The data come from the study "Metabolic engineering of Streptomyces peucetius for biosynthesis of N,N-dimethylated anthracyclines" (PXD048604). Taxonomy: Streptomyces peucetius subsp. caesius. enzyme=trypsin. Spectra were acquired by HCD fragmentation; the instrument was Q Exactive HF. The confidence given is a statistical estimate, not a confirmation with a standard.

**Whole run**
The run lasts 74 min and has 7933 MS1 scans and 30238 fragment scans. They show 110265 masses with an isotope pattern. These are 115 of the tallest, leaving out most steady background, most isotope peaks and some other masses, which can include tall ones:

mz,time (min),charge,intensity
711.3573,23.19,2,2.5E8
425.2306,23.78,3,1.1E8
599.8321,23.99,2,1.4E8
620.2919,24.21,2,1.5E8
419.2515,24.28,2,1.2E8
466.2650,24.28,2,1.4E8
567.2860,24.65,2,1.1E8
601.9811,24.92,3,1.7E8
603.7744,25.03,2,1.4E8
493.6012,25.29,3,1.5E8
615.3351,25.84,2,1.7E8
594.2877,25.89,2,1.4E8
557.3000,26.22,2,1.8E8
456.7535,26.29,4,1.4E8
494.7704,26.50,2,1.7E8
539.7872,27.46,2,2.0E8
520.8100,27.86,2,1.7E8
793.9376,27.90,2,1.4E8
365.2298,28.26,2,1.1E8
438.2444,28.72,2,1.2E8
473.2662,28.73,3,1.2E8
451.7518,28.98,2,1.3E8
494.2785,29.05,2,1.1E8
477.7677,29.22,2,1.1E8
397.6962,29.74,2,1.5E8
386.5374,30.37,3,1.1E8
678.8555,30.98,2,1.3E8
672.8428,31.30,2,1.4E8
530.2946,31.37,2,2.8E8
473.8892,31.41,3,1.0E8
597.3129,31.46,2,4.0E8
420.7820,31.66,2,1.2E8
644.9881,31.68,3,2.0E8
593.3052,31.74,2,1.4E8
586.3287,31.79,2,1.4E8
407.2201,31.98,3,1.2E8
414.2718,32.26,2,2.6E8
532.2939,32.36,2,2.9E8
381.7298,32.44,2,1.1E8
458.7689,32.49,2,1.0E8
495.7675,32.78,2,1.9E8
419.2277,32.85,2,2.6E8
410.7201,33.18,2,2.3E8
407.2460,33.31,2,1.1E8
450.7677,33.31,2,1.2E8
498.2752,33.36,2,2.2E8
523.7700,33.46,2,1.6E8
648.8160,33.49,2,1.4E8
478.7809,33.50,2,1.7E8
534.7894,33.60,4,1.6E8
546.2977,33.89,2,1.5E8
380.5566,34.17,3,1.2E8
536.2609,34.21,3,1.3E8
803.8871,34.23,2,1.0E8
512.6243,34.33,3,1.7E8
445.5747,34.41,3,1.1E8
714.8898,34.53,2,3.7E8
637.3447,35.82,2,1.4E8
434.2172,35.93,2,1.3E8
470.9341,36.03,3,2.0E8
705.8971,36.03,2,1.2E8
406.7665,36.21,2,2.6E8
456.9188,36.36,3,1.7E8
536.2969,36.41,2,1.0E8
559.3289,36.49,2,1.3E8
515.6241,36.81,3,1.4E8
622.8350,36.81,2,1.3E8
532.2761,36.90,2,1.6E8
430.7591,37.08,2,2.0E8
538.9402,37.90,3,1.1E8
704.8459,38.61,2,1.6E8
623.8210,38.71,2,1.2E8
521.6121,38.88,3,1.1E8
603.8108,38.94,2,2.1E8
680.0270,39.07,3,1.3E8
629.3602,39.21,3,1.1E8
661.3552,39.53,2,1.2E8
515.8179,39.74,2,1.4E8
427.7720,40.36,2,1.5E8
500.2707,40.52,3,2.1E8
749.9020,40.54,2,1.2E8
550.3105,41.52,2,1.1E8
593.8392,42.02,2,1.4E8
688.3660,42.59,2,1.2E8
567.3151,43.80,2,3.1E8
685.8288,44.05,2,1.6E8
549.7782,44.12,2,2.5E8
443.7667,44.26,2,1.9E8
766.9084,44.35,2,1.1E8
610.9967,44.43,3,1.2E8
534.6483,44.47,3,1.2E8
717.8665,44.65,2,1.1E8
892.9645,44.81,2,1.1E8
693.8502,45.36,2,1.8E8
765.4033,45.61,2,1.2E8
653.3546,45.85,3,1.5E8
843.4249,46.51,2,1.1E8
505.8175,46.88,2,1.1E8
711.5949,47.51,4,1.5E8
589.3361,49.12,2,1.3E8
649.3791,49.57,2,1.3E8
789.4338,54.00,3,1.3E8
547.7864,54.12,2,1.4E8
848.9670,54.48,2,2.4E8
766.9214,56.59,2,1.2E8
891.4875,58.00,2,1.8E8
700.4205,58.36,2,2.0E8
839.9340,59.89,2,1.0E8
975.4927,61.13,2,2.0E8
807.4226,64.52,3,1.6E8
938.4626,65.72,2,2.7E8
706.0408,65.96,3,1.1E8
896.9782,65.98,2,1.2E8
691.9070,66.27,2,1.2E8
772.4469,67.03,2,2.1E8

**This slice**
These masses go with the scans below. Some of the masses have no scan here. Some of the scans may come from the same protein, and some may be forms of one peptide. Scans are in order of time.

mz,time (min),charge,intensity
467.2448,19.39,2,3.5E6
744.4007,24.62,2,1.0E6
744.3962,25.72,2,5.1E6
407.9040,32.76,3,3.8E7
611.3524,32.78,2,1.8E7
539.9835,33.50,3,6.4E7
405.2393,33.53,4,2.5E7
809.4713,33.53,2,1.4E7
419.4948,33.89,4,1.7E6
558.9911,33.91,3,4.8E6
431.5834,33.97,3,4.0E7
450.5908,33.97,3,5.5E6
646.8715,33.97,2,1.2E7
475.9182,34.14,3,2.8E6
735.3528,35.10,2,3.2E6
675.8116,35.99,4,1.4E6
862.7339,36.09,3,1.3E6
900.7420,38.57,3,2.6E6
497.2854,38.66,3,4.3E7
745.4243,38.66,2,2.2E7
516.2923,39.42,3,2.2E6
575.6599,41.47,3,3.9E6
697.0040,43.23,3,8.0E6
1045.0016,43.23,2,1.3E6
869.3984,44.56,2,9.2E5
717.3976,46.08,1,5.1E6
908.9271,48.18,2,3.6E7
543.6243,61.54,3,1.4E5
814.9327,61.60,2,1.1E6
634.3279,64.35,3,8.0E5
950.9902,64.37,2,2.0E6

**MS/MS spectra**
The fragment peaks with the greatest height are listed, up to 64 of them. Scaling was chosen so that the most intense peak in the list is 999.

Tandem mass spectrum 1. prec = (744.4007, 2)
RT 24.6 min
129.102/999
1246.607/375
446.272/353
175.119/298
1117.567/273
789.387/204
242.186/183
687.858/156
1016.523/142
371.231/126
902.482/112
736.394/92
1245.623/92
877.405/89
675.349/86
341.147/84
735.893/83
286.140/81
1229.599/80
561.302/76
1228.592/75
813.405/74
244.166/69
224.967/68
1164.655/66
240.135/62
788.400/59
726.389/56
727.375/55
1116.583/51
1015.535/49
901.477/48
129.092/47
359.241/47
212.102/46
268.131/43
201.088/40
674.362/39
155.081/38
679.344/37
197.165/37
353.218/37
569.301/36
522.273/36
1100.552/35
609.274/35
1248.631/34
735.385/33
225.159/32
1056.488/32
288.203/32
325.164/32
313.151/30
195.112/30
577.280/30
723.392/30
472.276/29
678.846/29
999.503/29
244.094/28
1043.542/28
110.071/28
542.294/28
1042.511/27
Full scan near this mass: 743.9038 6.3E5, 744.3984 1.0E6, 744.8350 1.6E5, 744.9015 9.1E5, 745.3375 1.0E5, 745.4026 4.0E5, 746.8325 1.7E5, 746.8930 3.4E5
Fragment assignments: 175.12 = y1 +R, 288.20 = y2 +L, 359.24 = y3 +A, 446.27 = y4 +S, 561.30 = y5 +N[+0.9840], 675.35 = y6 +N, 789.39 = y7 +N, 902.48 = y8 +L, 1016.52 = y9 +N, 1117.57 = y10 +T, 1246.61 = y11 +E, 687.86 = y12++ +K, 242.19 = b2 +LK, 371.23 = b3 +E, 472.28 = b4 +T, 1042.51 = b9, 999.50 = y9-NH3, 1100.55 = y10-NH3, 1228.59 = y11-H2O, 1229.60 = y11-NH3, 678.85 = y12-H2O++, 679.34 = y12-NH3++, 225.16 = b2-NH3, 353.22 = b3-H2O, 569.30 = b5-NH3, 735.39 = precursor-H2O++, 735.89 = precursor-NH3++, 736.39 = precursor-NH3++ isotope
Candidate: LKETNLNNN[+0.9840]SALR - 0.90
From: Lysyl oxidase family protein (OGH68_17655, A0ABY6IB94)

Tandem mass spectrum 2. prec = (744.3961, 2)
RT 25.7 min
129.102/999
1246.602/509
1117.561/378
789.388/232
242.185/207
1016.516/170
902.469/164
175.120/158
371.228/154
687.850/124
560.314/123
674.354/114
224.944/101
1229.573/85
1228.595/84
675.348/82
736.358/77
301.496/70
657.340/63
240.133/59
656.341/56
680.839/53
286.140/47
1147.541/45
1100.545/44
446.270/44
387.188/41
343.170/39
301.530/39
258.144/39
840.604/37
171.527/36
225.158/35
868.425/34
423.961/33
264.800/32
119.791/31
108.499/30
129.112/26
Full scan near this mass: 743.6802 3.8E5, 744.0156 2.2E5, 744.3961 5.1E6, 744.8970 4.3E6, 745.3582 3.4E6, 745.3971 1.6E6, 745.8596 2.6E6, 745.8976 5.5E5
The same precursor as scan 1. A modification may sit on another residue here, which would move the fragments between the two sites. The peaks in common include that scan's y4, y6, y7, y8, y9, y10, y11 and y12++.
Fragment assignments: 175.12 = y1 +R, 446.27 = y4 +SAL, 560.31 = y5 +N, 675.35 = y6 +N[+0.9840], 789.39 = y7 +N, 902.47 = y8 +L, 1016.52 = y9 +N, 1117.56 = y10 +T, 1246.60 = y11 +E, 687.85 = y12++ +K, 242.19 = b2 +LK, 371.23 = b3 +E, 657.34 = b12++, 1100.55 = y10-NH3, 1228.60 = y11-H2O, 1229.57 = y11-NH3, 225.16 = b2-NH3, 240.13 = int KE-H2O, 258.14 = int KE, 129.11 = imm R
Candidate: LKETNLNN[+0.9840]NSALR - 0.70 or LKETNLN[+0.9840]NNSALR - 0.25
Localization is not certain.
From: Lysyl oxidase family protein (OGH68_17655, A0ABY6IB94)

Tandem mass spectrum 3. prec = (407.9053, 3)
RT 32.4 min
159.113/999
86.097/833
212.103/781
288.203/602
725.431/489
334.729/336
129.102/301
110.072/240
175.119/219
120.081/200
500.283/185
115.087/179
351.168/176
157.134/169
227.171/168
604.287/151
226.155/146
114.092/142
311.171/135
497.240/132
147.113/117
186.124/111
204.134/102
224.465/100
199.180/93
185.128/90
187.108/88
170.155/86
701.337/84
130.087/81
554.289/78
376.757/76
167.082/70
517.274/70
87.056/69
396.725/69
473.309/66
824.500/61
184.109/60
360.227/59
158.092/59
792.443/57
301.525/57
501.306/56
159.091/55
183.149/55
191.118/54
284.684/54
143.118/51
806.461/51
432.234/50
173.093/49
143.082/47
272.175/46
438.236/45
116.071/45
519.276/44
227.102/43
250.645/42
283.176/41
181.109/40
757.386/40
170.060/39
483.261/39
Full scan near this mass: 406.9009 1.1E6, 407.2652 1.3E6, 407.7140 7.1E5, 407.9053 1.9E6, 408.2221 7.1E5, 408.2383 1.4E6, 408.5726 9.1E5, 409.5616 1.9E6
Fragment assignments: 175.12 = y1 +R, 288.20 = y2 +L, 500.28 = y4 +PD, 250.65 = y4++, 725.43 = y6 +PK, 824.50 = y7 +V, 187.11 = b2 +SV, 158.09 = y1-NH3, 483.26 = y4-NH3, 159.11 = a2, 311.17 = int VPN, 438.24 = int PKPD, 86.10 = imm L/I, 87.06 = imm N
Candidate: SVPNVPKPDLR - 0.99
From: Lysyl oxidase family protein (OGH68_17655, A0ABY6IB94)

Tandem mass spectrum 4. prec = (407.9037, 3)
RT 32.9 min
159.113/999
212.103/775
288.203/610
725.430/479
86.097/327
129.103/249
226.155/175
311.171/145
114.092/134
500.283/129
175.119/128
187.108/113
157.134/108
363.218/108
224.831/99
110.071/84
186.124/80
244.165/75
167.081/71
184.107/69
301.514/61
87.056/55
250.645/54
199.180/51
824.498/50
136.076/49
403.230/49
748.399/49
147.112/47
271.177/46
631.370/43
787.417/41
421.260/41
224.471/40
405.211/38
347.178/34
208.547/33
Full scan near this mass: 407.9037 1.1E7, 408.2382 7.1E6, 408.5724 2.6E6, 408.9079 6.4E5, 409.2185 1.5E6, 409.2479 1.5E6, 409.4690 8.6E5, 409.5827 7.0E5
Same precursor as scan 3. Shared peaks include scan 3's b2, y1, y2, y4, y4++, y6 and y7.
Fragment assignments: 175.12 = y1 +R, 288.20 = y2 +L, 403.23 = y3 +D, 500.28 = y4 +P, 250.65 = y4++, 725.43 = y6 +PK, 363.22 = y6++, 824.50 = y7 +V, 187.11 = b2 +SV, 271.18 = y2-NH3, 159.11 = a2, 184.11 = int PN-CO, 212.10 = int PN, 226.16 = int PK, 311.17 = int VPN, 86.10 = imm L/I, 87.06 = imm N
Candidate: SVPNVPKPDLR - 0.99
From: Lysyl oxidase family protein (OGH68_17655, A0ABY6IB94)

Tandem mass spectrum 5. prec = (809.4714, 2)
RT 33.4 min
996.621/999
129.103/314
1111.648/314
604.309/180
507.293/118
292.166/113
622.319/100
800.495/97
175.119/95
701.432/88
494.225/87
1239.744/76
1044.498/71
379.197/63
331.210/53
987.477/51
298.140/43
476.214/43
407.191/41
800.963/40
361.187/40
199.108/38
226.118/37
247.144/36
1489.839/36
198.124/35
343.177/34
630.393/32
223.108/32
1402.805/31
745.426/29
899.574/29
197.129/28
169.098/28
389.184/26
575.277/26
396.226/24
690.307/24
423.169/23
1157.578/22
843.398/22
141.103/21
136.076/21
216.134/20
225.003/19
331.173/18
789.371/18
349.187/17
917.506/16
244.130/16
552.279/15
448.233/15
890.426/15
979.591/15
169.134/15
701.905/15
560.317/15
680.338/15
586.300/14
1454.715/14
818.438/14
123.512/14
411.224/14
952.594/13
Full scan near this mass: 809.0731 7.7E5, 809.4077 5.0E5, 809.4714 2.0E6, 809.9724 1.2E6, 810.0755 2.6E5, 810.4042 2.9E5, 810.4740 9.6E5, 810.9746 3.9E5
Fragment assignments: 175.12 = y1 +R, 630.39 = y5, 701.43 = y6 +A, 800.50 = y7 +V, 899.57 = y8 +V, 996.62 = y9 +P, 1111.65 = y10 +D, 1239.74 = y11 +K, 1402.81 = y12 +Y, 701.91 = y12++, 1489.84 = y13 +S, 745.43 = y13++, 216.13 = b2 +KS, 379.20 = b3 +Y, 507.29 = b4 +K, 622.32 = b5 +D, 818.44 = b7 +PV, 917.51 = b8 +V, 979.59 = y9-NH3, 198.12 = b2-H2O, 199.11 = b2-NH3, 361.19 = b3-H2O, 604.31 = b5-H2O, 800.96 = precursor-NH3++, 169.13 = int PV-CO, 197.13 = int PV, 244.13 = int KD, 292.17 = int YK, 407.19 = int YKD, 411.22 = int DPVV, 494.23 = int SYKD, 136.08 = imm Y
Candidate: KSYKDPVVATQIIR - 0.99
From: Lysyl oxidase family protein (OGH68_17655, A0ABY6IB94)

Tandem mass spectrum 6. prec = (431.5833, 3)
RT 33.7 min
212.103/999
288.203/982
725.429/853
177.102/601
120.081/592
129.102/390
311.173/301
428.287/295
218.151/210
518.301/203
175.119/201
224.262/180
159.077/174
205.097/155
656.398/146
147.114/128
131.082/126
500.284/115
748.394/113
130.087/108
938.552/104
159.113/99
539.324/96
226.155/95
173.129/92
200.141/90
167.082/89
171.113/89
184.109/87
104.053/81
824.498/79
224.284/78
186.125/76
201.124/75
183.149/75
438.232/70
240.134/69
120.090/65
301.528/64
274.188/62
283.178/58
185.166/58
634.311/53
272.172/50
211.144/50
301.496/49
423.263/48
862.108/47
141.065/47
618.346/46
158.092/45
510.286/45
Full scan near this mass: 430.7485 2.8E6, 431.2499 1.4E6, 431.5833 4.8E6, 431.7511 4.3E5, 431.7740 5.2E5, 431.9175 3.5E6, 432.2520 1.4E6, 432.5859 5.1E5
Relative to scan 3, this peptide measures about 71.03 Da heavier. The peaks in common include scan 3's y1, y2, y4, y6 and y7.
Fragment assignments: 175.12 = y1 +R, 288.20 = y2 +L, 500.28 = y4 +PD, 725.43 = y6 +PK, 824.50 = y7 +V, 938.55 = y8 +N, 518.30 = y9++ +P, 159.08 = b2 +AS, 158.09 = y1-NH3, 141.07 = b2-H2O, 240.13 = b3-H2O, 131.08 = a2, 311.17 = int VPN, 438.23 = int PKPD
Candidate: ASVPNVPKPDLR - 0.99
From: Lysyl oxidase family protein (OGH68_17655, A0ABY6IB94)

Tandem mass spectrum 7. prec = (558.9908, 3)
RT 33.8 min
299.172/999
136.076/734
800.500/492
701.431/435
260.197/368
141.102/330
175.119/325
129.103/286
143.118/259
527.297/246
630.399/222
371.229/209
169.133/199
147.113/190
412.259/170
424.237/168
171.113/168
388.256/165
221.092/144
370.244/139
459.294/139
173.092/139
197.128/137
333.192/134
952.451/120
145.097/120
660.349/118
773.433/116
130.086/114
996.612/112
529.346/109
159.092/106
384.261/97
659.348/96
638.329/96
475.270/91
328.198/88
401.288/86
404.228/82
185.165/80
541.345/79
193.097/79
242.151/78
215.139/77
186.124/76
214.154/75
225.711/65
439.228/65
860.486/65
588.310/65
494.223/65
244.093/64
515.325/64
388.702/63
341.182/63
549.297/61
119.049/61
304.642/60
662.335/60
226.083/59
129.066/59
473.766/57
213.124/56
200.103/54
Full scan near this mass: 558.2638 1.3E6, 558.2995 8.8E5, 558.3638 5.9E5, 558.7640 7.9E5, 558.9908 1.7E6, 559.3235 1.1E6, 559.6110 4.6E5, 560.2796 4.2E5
Fragment assignments: 175.12 = y1 +R, 401.29 = y3 +II, 529.35 = y4 +Q, 630.40 = y5 +T, 701.43 = y6 +A, 800.50 = y7 +V, 996.61 = y9 +PV, 388.70 = b6++, 384.26 = y3-NH3, 371.23 = int VVAT, 136.08 = imm Y
Candidate: KSYK[+57.0215]DPVVATQIIR - 0.35 or K[+57.0215]SYKDPVVATQIIR - 0.25 or [+57.0215]-KSYKDPVVATQIIR - 0.15 or KSYKD[+57.0215]PVVATQIIR - 0.05 or something else - 0.20
Localization is not certain.
From: Lysyl oxidase family protein (OGH68_17655, A0ABY6IB94)

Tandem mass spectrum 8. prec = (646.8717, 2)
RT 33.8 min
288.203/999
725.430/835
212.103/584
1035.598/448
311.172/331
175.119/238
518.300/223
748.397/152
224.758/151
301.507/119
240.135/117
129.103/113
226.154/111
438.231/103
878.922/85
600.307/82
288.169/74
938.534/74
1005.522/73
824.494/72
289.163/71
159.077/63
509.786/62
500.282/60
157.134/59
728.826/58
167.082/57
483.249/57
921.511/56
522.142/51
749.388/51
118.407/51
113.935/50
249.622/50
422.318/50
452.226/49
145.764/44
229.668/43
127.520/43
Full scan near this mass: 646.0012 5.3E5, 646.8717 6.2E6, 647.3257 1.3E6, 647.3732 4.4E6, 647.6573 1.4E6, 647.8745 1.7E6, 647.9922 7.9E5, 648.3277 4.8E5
The same neutral mass as scan 6, in a different charge state and at about the same time. The peaks in common include that scan's b2, y1, y2, y4, y6, y7, y8 and y9++.
Fragment assignments: 175.12 = y1 +R, 288.20 = y2 +L, 500.28 = y4 +PD, 725.43 = y6 +PK, 824.49 = y7 +V, 938.53 = y8 +N, 1035.60 = y9 +P, 518.30 = y9++, 159.08 = b2 +AS, 1005.52 = b10, 483.25 = y4-NH3, 921.51 = y8-NH3, 509.79 = y9-NH3++, 240.14 = b3-H2O, 212.10 = int PN, 226.15 = int PK, 311.17 = int VPN, 438.23 = int PKPD
Candidate: ASVPNVPKPDLR - 0.99
From: Lysyl oxidase family protein (OGH68_17655, A0ABY6IB94)

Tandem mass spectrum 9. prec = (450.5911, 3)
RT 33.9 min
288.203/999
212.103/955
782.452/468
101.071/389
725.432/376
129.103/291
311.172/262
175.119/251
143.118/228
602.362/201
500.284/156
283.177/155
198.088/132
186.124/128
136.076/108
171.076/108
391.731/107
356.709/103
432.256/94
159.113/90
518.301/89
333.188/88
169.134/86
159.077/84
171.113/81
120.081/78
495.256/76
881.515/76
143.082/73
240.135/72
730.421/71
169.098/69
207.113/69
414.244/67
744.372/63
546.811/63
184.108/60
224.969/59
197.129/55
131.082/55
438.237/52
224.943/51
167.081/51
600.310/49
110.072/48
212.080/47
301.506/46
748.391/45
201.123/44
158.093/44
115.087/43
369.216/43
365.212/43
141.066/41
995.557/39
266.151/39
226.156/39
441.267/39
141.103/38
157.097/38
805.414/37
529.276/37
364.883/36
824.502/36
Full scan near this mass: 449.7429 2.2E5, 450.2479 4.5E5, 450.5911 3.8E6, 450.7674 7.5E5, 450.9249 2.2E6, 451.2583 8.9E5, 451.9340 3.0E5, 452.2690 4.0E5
Relative to scan 8, this peptide measures about 57.02 Da heavier. The peaks in common include that scan's b2, y1, y2 and y4. Shifted by that mass, divided by the ion's charge: that scan's y6 to 782.45, y7 to 881.52, y8 to 995.56, y9++ to 546.81.
Fragment assignments: 175.12 = y1 +R, 288.20 = y2 +L, 500.28 = y4 +PD, 782.45 = y6 +PK[+57.0215], 391.73 = y6++, 881.52 = y7 +V, 441.27 = y7++, 995.56 = y8 +N, 546.81 = y9++ +P, 159.08 = b2 +AS, 158.09 = y1-NH3, 432.26 = y7-H2O++, 141.07 = b2-H2O, 240.14 = b3-H2O, 131.08 = a2, 311.17 = int VPN, 495.26 = int PK[+57.0215]PD
Candidate: ASVPNVPK[+57.0215]PDLR - 0.75 or something else - 0.25
From: Lysyl oxidase family protein (OGH68_17655, A0ABY6IB94), if the peptide is right

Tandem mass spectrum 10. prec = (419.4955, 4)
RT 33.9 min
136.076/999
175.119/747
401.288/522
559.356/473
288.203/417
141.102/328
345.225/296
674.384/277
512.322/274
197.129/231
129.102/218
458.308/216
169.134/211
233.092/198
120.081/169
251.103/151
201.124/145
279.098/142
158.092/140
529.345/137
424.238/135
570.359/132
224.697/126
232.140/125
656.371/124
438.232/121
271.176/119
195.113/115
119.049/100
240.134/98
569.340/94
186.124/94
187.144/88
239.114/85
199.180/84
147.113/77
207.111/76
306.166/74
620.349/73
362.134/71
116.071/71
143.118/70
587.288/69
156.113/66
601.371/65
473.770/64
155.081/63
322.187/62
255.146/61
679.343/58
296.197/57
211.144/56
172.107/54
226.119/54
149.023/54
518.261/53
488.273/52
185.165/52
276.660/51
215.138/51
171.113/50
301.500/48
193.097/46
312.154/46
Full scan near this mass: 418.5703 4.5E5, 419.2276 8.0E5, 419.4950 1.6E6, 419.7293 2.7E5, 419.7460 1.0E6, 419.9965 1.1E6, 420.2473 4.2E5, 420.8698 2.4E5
Fragment assignments: 175.12 = y1 +R, 288.20 = y2 +I, 401.29 = y3 +I, 529.35 = y4 +Q, 186.12 = b1 +[+57.0215]-K, 679.34 = b5, 438.23 = b7++ +PV, 158.09 = y1-NH3, 271.18 = y2-NH3, 512.32 = y4-NH3, 255.15 = b2-H2O, 296.20 = int PVV, 312.15 = int DPV, 136.08 = imm Y
Candidate: [+57.0215]-KSYKDPVVATQIIR - 0.65 or K[+57.0215]SYKDPVVATQIIR - 0.15 or something else - 0.20
Localization is not certain.
From: Lysyl oxidase family protein (OGH68_17655, A0ABY6IB94)

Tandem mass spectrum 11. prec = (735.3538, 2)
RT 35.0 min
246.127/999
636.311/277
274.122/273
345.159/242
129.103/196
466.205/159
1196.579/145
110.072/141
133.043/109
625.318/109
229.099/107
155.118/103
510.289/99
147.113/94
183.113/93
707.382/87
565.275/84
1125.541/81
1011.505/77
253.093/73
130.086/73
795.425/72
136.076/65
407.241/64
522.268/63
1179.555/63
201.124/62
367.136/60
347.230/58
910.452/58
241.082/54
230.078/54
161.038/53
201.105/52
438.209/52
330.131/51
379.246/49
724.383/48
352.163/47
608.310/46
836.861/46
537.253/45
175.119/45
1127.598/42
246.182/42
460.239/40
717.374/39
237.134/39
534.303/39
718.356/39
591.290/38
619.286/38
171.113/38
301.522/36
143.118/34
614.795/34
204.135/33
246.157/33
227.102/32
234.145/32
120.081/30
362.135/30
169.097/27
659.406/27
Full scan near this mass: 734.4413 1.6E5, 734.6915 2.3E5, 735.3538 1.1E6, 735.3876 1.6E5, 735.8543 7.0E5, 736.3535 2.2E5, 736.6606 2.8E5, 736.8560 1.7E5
Fragment assignments: 147.11 = y1 +K, 246.18 = y2 +V, 347.23 = y3 +T, 510.29 = y4 +Y, 625.32 = y5 +D, 724.38 = y6 +V, 795.43 = y7 +A, 910.45 = y8 +D, 1011.51 = y9 +T, 1125.54 = y10 +N, 1196.58 = y11 +A, 274.12 = b2 +C[+57.0215]L, 345.16 = b3 +A, 129.10 = y1-H2O, 130.09 = y1-NH3, 1179.56 = y11-NH3, 133.04 = a1, 246.13 = a2, 143.12 = int AV-CO, 171.11 = int AV, 183.11 = int TV-H2O, 201.12 = int TV, 136.08 = imm Y
Candidate: C[+57.0215]LANTDAVDYTVK - 0.99
From: Lysyl oxidase family protein (OGH68_17655, A0ABY6IB94)

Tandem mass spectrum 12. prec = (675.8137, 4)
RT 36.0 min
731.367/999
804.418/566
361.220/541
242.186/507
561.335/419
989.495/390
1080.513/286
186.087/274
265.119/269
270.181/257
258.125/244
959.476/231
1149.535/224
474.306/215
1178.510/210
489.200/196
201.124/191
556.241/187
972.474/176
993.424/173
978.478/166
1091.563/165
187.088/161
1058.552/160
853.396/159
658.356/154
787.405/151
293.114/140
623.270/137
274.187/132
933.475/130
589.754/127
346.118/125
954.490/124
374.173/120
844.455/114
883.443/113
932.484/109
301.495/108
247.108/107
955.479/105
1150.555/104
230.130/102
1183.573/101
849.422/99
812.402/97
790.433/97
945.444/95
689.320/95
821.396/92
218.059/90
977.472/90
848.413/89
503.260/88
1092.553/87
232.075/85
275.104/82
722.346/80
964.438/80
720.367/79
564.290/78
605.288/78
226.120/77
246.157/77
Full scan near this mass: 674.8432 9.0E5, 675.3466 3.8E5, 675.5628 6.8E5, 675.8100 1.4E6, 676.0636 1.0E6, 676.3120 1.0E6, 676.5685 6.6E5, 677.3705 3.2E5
Fragment assignments: 274.19 = y2 +VR, 361.22 = y3 +S, 474.31 = y4 +I, 561.34 = y5 +S, 804.42 = y7 +EN, 932.48 = y8 +Q, 989.50 = y9 +G, 1149.54 = y10 +C[+57.0215], 186.09 = b2 +NA, 623.27 = b5 +NWH, 1178.51 = b10, 589.75 = b10++, 658.36 = y6-NH3, 787.41 = y7-NH3, 972.47 = y9-NH3, 346.12 = int C[+57.0215]GQ, 556.24 = int PQNTD
Candidate: NANWHPQNTDLSTAC[+57.0215]GQENSISVR selected as M+1 - 0.90

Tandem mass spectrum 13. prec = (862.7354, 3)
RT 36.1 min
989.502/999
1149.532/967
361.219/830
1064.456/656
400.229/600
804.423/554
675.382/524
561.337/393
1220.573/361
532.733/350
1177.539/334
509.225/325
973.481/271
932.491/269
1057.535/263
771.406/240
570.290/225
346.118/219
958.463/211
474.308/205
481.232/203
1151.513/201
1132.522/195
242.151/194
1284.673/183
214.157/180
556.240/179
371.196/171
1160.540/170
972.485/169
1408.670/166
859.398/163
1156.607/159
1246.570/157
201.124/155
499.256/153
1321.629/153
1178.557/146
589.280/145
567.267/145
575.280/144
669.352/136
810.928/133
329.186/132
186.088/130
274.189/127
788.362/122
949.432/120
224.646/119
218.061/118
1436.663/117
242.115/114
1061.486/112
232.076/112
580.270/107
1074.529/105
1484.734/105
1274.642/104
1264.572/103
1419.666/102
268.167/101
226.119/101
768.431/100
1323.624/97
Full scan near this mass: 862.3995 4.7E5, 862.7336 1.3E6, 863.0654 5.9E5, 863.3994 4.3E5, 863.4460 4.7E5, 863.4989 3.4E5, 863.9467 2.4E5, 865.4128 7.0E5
Fragment assignments: 274.19 = y2 +VR, 361.22 = y3 +S, 474.31 = y4 +I, 561.34 = y5 +S, 675.38 = y6 +N, 804.42 = y7 +E, 932.49 = y8 +Q, 989.50 = y9 +G, 1149.53 = y10 +C[+57.0215], 575.28 = y10++, 1220.57 = y11 +A, 1321.63 = y12 +T, 1408.67 = y13 +S, 186.09 = b2 +AN, 509.23 = b4 +WH, 329.19 = y6-H2O++, 972.49 = y9-NH3, 1132.52 = y10-NH3, 481.23 = a4, 201.12 = int LS, 218.06 = int C[+57.0215]G, 232.08 = int AC[+57.0215], 346.12 = int C[+57.0215]GQ
Candidate: ANWHPENTDLSTAC[+57.0215]GQENSISVR - 0.90
From: Lysyl oxidase family protein (OGH68_17655, A0ABY6IB94)

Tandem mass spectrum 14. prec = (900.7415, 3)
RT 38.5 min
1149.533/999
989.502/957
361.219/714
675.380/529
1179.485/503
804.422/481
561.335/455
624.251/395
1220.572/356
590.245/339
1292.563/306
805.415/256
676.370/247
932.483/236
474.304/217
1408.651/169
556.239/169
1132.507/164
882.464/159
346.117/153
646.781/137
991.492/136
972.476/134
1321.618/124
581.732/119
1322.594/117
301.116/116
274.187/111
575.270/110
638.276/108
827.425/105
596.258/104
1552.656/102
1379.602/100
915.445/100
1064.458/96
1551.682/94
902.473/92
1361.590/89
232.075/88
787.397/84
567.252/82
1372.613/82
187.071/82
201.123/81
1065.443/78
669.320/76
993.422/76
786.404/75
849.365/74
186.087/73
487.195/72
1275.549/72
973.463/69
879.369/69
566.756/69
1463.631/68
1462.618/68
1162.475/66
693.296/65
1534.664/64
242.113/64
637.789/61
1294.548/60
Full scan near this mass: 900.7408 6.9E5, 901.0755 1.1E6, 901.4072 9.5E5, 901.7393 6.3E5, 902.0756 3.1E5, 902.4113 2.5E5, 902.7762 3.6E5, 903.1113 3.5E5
Against scan 13, the neutral mass is about 114.02 Da heavier. Shared peaks include that scan's y7, y8, y9, y10, y10++, y11, y12 and y13.
Fragment assignments: 274.19 = y2 +VR, 361.22 = y3 +S, 474.30 = y4 +I, 561.34 = y5 +S, 675.38 = y6 +N, 804.42 = y7 +E, 932.48 = y8 +Q, 989.50 = y9 +G, 1149.53 = y10 +C[+57.0215], 575.27 = y10++, 1220.57 = y11 +A, 1321.62 = y12 +T, 1408.65 = y13 +S, 186.09 = b2 +NA, 849.37 = b7, 1064.46 = b9 +NT, 1179.49 = b10 +D, 590.25 = b10++, 1292.56 = b11 +L, 646.78 = b11++, 1379.60 = b12 +S, 1551.68 = b14 +TA, 786.40 = y7-H2O, 787.40 = y7-NH3, 972.48 = y9-NH3, 1132.51 = y10-NH3, 566.76 = y10-NH3++, 581.73 = b10-NH3++, 1275.55 = b11-NH3, 638.28 = b11-NH3++, 1361.59 = b12-H2O, 1463.63 = b13-NH3, 1534.66 = b14-NH3, 201.12 = int LS, 232.08 = int AC[+57.0215], 346.12 = int C[+57.0215]GQ, 567.25 = y10-NH3++ isotope
Candidate: NANWHPENTDLSTAC[+57.0215]GQENSISVR - 0.99
From: Lysyl oxidase family protein (OGH68_17655, A0ABY6IB94)

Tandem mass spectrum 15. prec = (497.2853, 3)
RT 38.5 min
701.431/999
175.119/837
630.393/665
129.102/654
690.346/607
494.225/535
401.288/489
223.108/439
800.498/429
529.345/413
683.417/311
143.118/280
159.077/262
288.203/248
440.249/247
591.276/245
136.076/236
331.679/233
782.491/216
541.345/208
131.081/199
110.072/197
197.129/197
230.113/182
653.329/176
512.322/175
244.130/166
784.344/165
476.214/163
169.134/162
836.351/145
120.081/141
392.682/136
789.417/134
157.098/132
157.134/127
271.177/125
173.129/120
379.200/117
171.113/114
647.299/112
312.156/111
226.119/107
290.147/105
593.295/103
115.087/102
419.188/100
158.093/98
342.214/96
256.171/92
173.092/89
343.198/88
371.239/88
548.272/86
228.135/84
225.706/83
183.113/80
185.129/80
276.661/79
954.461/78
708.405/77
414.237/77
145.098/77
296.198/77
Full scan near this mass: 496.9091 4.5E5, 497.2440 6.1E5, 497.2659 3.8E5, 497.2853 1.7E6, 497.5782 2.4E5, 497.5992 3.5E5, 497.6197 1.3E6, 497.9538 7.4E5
Against scan 5, the neutral mass is about 128.09 Da lighter. The peaks in common include scan 5's y1, y5, y6 and y7. Shifted by that mass: that scan's b4 to 379.20 (b3 here), b5 to 494.23 (b4 here), b7 to 690.35 (b6 here), b8 to 789.42 (b7 here).
Fragment assignments: 175.12 = y1 +R, 288.20 = y2 +I, 401.29 = y3 +I, 529.35 = y4 +Q, 630.39 = y5 +T, 701.43 = y6 +A, 800.50 = y7 +V, 379.20 = b3 +SYK, 494.23 = b4 +D, 591.28 = b5 +P, 690.35 = b6 +V, 789.42 = b7 +V, 158.09 = y1-NH3, 271.18 = y2-NH3, 512.32 = y4-NH3, 683.42 = y6-H2O, 342.21 = y6-H2O++, 782.49 = y7-H2O, 476.21 = b4-H2O, 223.11 = a2, 143.12 = int VA-CO, 145.10 = int AT-CO, 169.13 = int PV-CO, 171.11 = int VA, 173.09 = int AT, 197.13 = int PV, 230.11 = int TQ, 244.13 = int KD, 296.20 = int PVV, 312.16 = int DPV, 343.20 = int TQI, 414.24 = int ATQI, 440.25 = int KDPV, 136.08 = imm Y
Candidate: SYKDPVVATQIIR - 0.99
From: Lysyl oxidase family protein (OGH68_17655, A0ABY6IB94)

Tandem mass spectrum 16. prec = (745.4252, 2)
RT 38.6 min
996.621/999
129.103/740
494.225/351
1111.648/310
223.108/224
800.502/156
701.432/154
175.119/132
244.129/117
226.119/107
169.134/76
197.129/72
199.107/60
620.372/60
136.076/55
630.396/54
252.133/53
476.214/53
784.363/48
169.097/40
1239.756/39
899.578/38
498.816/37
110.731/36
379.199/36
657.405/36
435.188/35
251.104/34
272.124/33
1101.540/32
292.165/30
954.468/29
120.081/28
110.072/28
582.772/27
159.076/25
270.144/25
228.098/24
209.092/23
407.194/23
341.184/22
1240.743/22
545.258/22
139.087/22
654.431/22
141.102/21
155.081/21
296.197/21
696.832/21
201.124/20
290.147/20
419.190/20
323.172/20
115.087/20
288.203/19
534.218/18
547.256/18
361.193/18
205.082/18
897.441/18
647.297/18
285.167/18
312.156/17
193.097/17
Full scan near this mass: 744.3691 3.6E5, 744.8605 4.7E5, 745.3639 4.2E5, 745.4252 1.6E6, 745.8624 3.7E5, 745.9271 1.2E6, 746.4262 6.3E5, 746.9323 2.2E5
The same neutral mass as scan 15, at another charge and at about the same time. Shared peaks include scan 15's b3, b4, y1, y2, y5, y6 and y7.
Fragment assignments: 175.12 = y1 +R, 288.20 = y2 +I, 630.40 = y5 +TQI, 701.43 = y6 +A, 800.50 = y7 +V, 899.58 = y8 +V, 996.62 = y9 +P, 498.82 = y9++, 1111.65 = y10 +D, 1239.76 = y11 +K, 620.37 = y11++, 251.10 = b2 +SY, 379.20 = b3 +K, 494.23 = b4 +D, 361.19 = b3-H2O, 476.21 = b4-H2O, 223.11 = a2, 169.13 = int PV-CO, 197.13 = int PV, 244.13 = int KD, 292.17 = int YK, 296.20 = int PVV, 312.16 = int DPV, 341.18 = int KDP, 407.19 = int YKD, 136.08 = imm Y
Candidate: SYKDPVVATQIIR - 0.99
From: Lysyl oxidase family protein (OGH68_17655, A0ABY6IB94)

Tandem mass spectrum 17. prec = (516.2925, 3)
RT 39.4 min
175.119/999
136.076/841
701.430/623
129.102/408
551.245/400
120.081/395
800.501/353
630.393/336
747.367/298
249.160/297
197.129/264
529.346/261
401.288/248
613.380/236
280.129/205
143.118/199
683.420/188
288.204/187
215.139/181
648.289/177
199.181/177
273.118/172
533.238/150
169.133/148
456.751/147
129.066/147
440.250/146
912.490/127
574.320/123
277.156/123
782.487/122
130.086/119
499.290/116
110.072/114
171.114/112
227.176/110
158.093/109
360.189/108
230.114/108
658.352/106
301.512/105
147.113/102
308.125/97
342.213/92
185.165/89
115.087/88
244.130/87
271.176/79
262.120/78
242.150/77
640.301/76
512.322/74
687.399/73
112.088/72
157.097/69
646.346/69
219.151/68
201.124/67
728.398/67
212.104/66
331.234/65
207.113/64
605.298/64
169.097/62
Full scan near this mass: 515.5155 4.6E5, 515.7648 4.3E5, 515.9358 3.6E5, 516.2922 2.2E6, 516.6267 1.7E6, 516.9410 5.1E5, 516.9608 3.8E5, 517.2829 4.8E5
Relative to scan 16, the neutral mass is about 57.02 Da heavier. The peaks in common include that scan's y1, y2, y5, y6 and y7. Moved by the same mass: scan 16's b2 to 308.13, b4 to 551.25.
Fragment assignments: 175.12 = y1 +R, 288.20 = y2 +I, 401.29 = y3 +I, 529.35 = y4 +Q, 630.39 = y5 +T, 701.43 = y6 +A, 800.50 = y7 +V, 308.13 = b2 +[+57.0215]-SY, 551.25 = b4 +KD, 747.37 = b6 +PV, 158.09 = y1-NH3, 271.18 = y2-NH3, 512.32 = y4-NH3, 683.42 = y6-H2O, 342.21 = y6-H2O++, 782.49 = y7-H2O, 533.24 = b4-H2O, 280.13 = a2, 143.12 = int VA-CO, 169.13 = int PV-CO, 171.11 = int VA, 197.13 = int PV, 199.18 = int II-CO, 212.10 = int TQ-H2O, 227.18 = int II, 230.11 = int TQ, 242.15 = int QI, 244.13 = int KD, 440.25 = int KDPV, 112.09 = imm R-NH3, 136.08 = imm Y
Candidate: [+57.0215]-SYKDPVVATQIIR - 0.70 or something else - 0.30
From: Lysyl oxidase family protein (OGH68_17655, A0ABY6IB94), if the peptide is right

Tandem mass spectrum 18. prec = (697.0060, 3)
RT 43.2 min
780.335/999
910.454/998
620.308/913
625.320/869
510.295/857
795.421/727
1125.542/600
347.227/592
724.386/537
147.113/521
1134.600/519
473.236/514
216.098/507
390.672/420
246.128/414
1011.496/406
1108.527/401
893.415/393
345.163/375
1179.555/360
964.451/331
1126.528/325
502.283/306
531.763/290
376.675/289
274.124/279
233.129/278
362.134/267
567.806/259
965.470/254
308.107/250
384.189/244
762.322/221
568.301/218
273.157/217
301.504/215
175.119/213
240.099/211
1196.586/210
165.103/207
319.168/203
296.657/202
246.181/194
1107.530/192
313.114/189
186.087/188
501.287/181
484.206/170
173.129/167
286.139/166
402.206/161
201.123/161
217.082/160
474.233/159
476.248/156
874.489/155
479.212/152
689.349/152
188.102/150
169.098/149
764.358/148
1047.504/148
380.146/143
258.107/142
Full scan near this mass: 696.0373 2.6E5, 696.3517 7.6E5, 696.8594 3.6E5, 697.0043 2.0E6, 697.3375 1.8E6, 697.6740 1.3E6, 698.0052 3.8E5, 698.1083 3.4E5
Compared with scan 11, the neutral mass is about 619.30 Da heavier. The peaks in common include scan 11's y4, y5, y6, y7, y8, y9, y10 and y11. Shifted by that mass: that scan's b2 to 893.42 (b8 here), b3 to 964.45 (b9 here).
Fragment assignments: 147.11 = y1 +K, 246.18 = y2 +V, 347.23 = y3 +T, 510.30 = y4 +Y, 625.32 = y5 +D, 724.39 = y6 +V, 795.42 = y7 +A, 910.45 = y8 +D, 1011.50 = y9 +T, 1125.54 = y10 +N, 1196.59 = y11 +A, 273.16 = b3 +SGK, 402.21 = b4 +E, 473.24 = b5 +A, 620.31 = b6 +F, 780.34 = b7 +C[+57.0215], 390.67 = b7++, 893.42 = b8 +L, 964.45 = b9 +A, 1179.56 = b11 +NT, 1107.53 = y10-H2O, 1108.53 = y10-NH3, 384.19 = b4-H2O, 762.32 = b7-H2O, 173.13 = int TV-CO, 186.09 = int AN, 188.10 = int NT-CO, 201.12 = int TV, 216.10 = int NT, 217.08 = int TD, 246.13 = int C[+57.0215]L-CO, 274.12 = int C[+57.0215]L, 286.14 = int DAV, 308.11 = int FC[+57.0215], 362.13 = int DYT-H2O, 380.15 = int DYT, 476.25 = int KEAF, 479.21 = int VDYT
Candidate: SGKEAFC[+57.0215]LANTDAVDYTVK - 0.99
From: Lysyl oxidase family protein (OGH68_17655, A0ABY6IB94)

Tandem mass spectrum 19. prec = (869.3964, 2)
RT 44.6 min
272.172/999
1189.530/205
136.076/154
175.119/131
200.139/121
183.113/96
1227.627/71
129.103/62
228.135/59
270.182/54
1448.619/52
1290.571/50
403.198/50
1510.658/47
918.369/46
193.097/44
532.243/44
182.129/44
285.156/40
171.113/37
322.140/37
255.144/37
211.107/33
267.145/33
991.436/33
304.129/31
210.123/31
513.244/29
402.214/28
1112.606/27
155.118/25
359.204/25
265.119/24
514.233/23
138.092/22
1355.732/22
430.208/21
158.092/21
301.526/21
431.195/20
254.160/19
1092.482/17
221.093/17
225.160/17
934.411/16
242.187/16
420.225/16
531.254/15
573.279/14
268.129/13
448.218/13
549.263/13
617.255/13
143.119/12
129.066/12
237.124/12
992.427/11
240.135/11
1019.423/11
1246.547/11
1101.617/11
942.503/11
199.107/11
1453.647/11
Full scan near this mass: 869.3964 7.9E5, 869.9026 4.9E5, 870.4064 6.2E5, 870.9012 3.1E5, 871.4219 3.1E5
Fragment assignments: 175.12 = y1 +R, 272.17 = y2 +P, 573.28 = y4 +WD, 934.41 = y7 +TME, 991.44 = y8 +G, 1092.48 = y9 +T, 1189.53 = y10 +P, 1290.57 = y11 +T, 1453.65 = y12 +Y, 1510.66 = y13 +G, 228.14 = b2 +QV, 285.16 = b3 +G, 448.22 = b4 +Y, 549.26 = b5 +T, 158.09 = y1-NH3, 254.16 = y2-H2O, 255.14 = y2-NH3, 210.12 = b2-H2O, 211.11 = b2-NH3, 267.15 = b3-H2O, 268.13 = b3-NH3, 430.21 = b4-H2O, 431.20 = b4-NH3, 531.25 = b5-H2O, 532.24 = b5-NH3, 1448.62 = b13-H2O, 200.14 = a2, 420.23 = a4, 171.11 = int TP-CO, 193.10 = int GY-CO, 199.11 = int TP, 221.09 = int GY, 237.12 = int YT-CO, 265.12 = int YT, 304.13 = int GYT-H2O, 322.14 = int GYT, 136.08 = imm Y
Candidate: QVGYTPTGTMEWDPR - 0.90
From: Lysyl oxidase family protein (OGH68_17655, A0ABY6IB94)

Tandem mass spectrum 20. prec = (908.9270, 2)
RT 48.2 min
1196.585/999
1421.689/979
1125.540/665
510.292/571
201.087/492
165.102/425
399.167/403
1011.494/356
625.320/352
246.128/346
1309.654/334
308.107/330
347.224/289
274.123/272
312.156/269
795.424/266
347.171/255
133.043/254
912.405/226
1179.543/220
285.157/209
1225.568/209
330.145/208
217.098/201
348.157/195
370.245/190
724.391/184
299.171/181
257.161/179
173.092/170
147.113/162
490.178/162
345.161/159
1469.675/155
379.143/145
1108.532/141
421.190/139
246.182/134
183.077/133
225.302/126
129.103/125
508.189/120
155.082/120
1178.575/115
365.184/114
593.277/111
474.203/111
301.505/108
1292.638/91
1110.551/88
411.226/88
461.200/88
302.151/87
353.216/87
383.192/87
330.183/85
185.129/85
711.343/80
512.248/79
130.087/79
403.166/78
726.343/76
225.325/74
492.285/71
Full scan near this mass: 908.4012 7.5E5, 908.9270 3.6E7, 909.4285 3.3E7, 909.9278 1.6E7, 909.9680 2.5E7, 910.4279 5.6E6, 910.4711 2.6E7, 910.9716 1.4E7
Against scan 18, this peptide measures about 272.16 Da lighter. Shared peaks include that scan's y3, y4, y5, y6, y7, y9, y10 and y11. Moved by the same mass: scan 18's b6 to 348.16 (b3 here), b7 to 508.19 (b4 here).
Fragment assignments: 147.11 = y1 +K, 246.18 = y2 +V, 347.22 = y3 +T, 510.29 = y4 +Y, 625.32 = y5 +D, 724.39 = y6 +V, 795.42 = y7 +A, 1011.49 = y9 +TD, 1125.54 = y10 +N, 1196.59 = y11 +A, 1309.65 = y12 +L, 1469.68 = y13 +C[+57.0215], 201.09 = b2 +EA, 348.16 = b3 +F, 508.19 = b4 +C[+57.0215], 129.10 = y1-H2O, 130.09 = y1-NH3, 492.29 = y4-H2O, 1108.53 = y10-NH3, 1178.58 = y11-H2O, 1179.54 = y11-NH3, 1292.64 = y12-NH3, 726.34 = y13-H2O++, 183.08 = b2-H2O, 330.15 = b3-H2O, 490.18 = b4-H2O, 173.09 = a2, 185.13 = int LA, 246.13 = int C[+57.0215]L-CO, 274.12 = int C[+57.0215]L, 299.17 = int LAN, 308.11 = int FC[+57.0215], 345.16 = int C[+57.0215]LA, 379.14 = int AFC[+57.0215], 421.19 = int FC[+57.0215]L, 133.04 = imm C(cam)
Candidate: EAFC[+57.0215]LANTDAVDYTVK - 0.99
From: Lysyl oxidase family protein (OGH68_17655, A0ABY6IB94)

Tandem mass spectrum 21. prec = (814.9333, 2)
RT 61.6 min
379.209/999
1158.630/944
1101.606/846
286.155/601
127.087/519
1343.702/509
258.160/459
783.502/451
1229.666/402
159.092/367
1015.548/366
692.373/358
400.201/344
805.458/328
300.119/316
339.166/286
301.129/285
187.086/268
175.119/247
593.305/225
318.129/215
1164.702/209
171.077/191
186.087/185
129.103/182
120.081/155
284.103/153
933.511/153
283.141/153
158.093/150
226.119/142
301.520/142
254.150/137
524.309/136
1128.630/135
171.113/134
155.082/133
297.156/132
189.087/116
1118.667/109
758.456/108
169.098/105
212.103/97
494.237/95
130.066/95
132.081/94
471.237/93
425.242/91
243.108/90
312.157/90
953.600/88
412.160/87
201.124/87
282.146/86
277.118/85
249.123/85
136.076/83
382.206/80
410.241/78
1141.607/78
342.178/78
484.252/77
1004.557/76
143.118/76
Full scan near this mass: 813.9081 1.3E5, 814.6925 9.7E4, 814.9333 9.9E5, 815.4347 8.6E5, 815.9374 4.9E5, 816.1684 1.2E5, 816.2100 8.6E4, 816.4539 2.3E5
Fragment assignments: 175.12 = y1 +R, 379.21 = y3 +GF, 494.24 = y4 +D, 593.31 = y5 +V, 692.37 = y6 +V, 805.46 = y7 +L, 933.51 = y8 +Q, 1004.56 = y9 +A, 1101.61 = y10 +P, 1158.63 = y11 +G, 1229.67 = y12 +A, 1343.70 = y13 +N, 286.16 = b2 +VW, 400.20 = b3 +N, 471.24 = b4 +A, 158.09 = y1-NH3, 1141.61 = y11-NH3, 258.16 = a2, 127.09 = int GP-CO, 155.08 = int GP, 169.10 = int PA, 186.09 = int NA, 226.12 = int AGP, 243.11 = int NAG, 297.16 = int PAQ, 301.13 = int WN, 410.24 = int PAQL, 120.08 = imm F, 159.09 = imm W
Candidate: VWNAGPAQLVVDGFR - 0.99
From: Lysyl oxidase family protein (OGH68_17655, A0ABY6IB94)

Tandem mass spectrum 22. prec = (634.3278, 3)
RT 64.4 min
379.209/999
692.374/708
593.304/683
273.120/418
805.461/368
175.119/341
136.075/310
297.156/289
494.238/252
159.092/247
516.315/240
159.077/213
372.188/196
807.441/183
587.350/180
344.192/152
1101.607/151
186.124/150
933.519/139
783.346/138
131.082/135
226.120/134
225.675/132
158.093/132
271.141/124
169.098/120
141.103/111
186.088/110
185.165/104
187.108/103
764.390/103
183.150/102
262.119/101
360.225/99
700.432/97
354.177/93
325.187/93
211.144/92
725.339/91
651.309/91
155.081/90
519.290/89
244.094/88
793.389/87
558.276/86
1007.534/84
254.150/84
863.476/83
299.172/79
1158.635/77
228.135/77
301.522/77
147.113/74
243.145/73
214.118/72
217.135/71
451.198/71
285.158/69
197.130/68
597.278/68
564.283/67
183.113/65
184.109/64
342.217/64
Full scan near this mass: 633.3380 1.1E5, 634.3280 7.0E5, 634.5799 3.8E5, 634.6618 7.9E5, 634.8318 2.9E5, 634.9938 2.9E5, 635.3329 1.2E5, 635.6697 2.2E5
Against scan 21, the neutral mass is about 272.11 Da heavier. Shared peaks include that scan's y3, y4, y5, y6, y7, y8, y10 and y11.
Fragment assignments: 175.12 = y1 +R, 379.21 = y3 +GF, 494.24 = y4 +D, 593.30 = y5 +V, 297.16 = y5++, 692.37 = y6 +V, 805.46 = y7 +L, 933.52 = y8 +Q, 1101.61 = y10 +PA, 1158.64 = y11 +G, 159.08 = b2 +SA, 273.12 = b3 +N, 372.19 = b4 +V, 158.09 = y1-NH3, 354.18 = b4-H2O, 725.34 = b7-H2O, 783.35 = b8-NH3, 131.08 = a2, 344.19 = a4, 141.10 = int PA-CO, 155.08 = int GP, 169.10 = int PA, 186.09 = int AN, 186.12 = int NV-CO, 214.12 = int NV, 226.12 = int AGP, 285.16 = int ANV, 159.09 = imm W
Candidate: SANVWNAGPAQLVVDGFR - 0.99
From: Lysyl oxidase family protein (OGH68_17655, A0ABY6IB94)

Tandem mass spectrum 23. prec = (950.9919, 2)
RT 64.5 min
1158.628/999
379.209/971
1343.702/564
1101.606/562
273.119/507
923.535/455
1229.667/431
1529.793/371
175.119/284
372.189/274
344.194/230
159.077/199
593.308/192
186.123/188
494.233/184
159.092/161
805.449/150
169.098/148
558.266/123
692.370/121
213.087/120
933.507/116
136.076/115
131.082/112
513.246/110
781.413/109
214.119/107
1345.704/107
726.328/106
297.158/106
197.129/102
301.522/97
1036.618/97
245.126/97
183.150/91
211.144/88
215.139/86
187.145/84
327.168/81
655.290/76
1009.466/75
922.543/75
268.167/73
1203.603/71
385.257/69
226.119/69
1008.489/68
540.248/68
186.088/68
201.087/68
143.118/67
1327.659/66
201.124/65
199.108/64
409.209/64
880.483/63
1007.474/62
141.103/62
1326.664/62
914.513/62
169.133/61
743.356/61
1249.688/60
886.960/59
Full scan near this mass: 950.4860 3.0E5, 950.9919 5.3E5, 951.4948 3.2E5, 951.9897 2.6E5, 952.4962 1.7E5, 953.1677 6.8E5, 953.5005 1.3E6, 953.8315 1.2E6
The same neutral mass as scan 22, in a different charge state and at about the same time. Recurring here: scan 22's y3, y4, y5, y6, y7, y8, y10 and y11.
Fragment assignments: 175.12 = y1 +R, 379.21 = y3 +GF, 494.23 = y4 +D, 593.31 = y5 +V, 692.37 = y6 +V, 805.45 = y7 +L, 933.51 = y8 +Q, 1101.61 = y10 +PA, 1158.63 = y11 +G, 1229.67 = y12 +A, 1343.70 = y13 +N, 1529.79 = y14 +W, 159.08 = b2 +SA, 273.12 = b3 +N, 372.19 = b4 +V, 558.27 = b5 +W, 743.36 = b7 +NA, 1326.66 = y13-NH3, 540.25 = b5-H2O, 655.29 = b6-NH3, 726.33 = b7-NH3, 131.08 = a2, 245.13 = a3, 344.19 = a4, 141.10 = int PA-CO, 169.10 = int PA, 186.09 = int AN, 186.12 = int NV-CO, 214.12 = int NV, 226.12 = int AGP, 297.16 = int PAQ, 159.09 = imm W, 1327.66 = y13-NH3 isotope
Candidate: SANVWNAGPAQLVVDGFR - 0.99
From: Lysyl oxidase family protein (OGH68_17655, A0ABY6IB94)

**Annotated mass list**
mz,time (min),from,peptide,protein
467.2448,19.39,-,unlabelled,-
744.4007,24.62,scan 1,LKETNLNNN[+0.9840]SALR,Lysyl oxidase family protein (A0ABY6IB94)
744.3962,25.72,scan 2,LKETNLNN[+0.9840]NSALR (site uncertain),Lysyl oxidase family protein (A0ABY6IB94)
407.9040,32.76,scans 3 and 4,SVPNVPKPDLR,Lysyl oxidase family protein (A0ABY6IB94)
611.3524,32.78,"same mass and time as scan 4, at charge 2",SVPNVPKPDLR,Lysyl oxidase family protein (A0ABY6IB94)
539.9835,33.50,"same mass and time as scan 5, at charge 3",KSYKDPVVATQIIR,Lysyl oxidase family protein (A0ABY6IB94)
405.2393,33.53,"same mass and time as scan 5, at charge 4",KSYKDPVVATQIIR,Lysyl oxidase family protein (A0ABY6IB94)
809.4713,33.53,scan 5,KSYKDPVVATQIIR,Lysyl oxidase family protein (A0ABY6IB94)
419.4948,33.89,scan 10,[+57.0215]-KSYKDPVVATQIIR (site uncertain),Lysyl oxidase family protein (A0ABY6IB94)
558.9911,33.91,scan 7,KSYK[+57.0215]DPVVATQIIR (site uncertain),Lysyl oxidase family protein (A0ABY6IB94)
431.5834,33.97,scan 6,ASVPNVPKPDLR,Lysyl oxidase family protein (A0ABY6IB94)
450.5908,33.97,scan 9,ASVPNVPK[+57.0215]PDLR (uncertain),"Lysyl oxidase family protein (A0ABY6IB94), if the peptide is right"
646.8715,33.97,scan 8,ASVPNVPKPDLR,Lysyl oxidase family protein (A0ABY6IB94)
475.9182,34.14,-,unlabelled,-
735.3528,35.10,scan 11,C[+57.0215]LANTDAVDYTVK,Lysyl oxidase family protein (A0ABY6IB94)
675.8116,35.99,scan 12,NANWHPQNTDLSTAC[+57.0215]GQENSISVR selected as M+1,-
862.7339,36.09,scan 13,ANWHPENTDLSTAC[+57.0215]GQENSISVR,Lysyl oxidase family protein (A0ABY6IB94)
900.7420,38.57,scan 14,NANWHPENTDLSTAC[+57.0215]GQENSISVR,Lysyl oxidase family protein (A0ABY6IB94)
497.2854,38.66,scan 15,SYKDPVVATQIIR,Lysyl oxidase family protein (A0ABY6IB94)
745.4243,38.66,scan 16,SYKDPVVATQIIR,Lysyl oxidase family protein (A0ABY6IB94)
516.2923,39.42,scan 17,[+57.0215]-SYKDPVVATQIIR (uncertain),"Lysyl oxidase family protein (A0ABY6IB94), if the peptide is right"
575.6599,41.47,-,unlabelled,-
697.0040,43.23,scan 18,SGKEAFC[+57.0215]LANTDAVDYTVK,Lysyl oxidase family protein (A0ABY6IB94)
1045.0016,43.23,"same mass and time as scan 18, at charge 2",SGKEAFC[+57.0215]LANTDAVDYTVK,Lysyl oxidase family protein (A0ABY6IB94)
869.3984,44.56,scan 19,QVGYTPTGTMEWDPR,Lysyl oxidase family protein (A0ABY6IB94)
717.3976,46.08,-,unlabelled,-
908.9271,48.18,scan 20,EAFC[+57.0215]LANTDAVDYTVK,Lysyl oxidase family protein (A0ABY6IB94)
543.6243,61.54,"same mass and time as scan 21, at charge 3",VWNAGPAQLVVDGFR,Lysyl oxidase family protein (A0ABY6IB94)
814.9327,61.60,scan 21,VWNAGPAQLVVDGFR,Lysyl oxidase family protein (A0ABY6IB94)
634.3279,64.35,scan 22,SANVWNAGPAQLVVDGFR,Lysyl oxidase family protein (A0ABY6IB94)
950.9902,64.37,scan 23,SANVWNAGPAQLVVDGFR,Lysyl oxidase family protein (A0ABY6IB94)

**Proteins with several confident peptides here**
- Scans 1, 2, 3, 4, 5, 6, 7, 8, 10, 11, 13, 14, 15, 16, 18, 19, 20, 21, 22 and 23: 13 peptides of Lysyl oxidase family protein (OGH68_17655, A0ABY6IB94). These scans cover residues 84-97, 342-353, 378-395, 415-429, 456-498 and 540-552 of its 576 residues. Scans 9 and 17 may belong here too.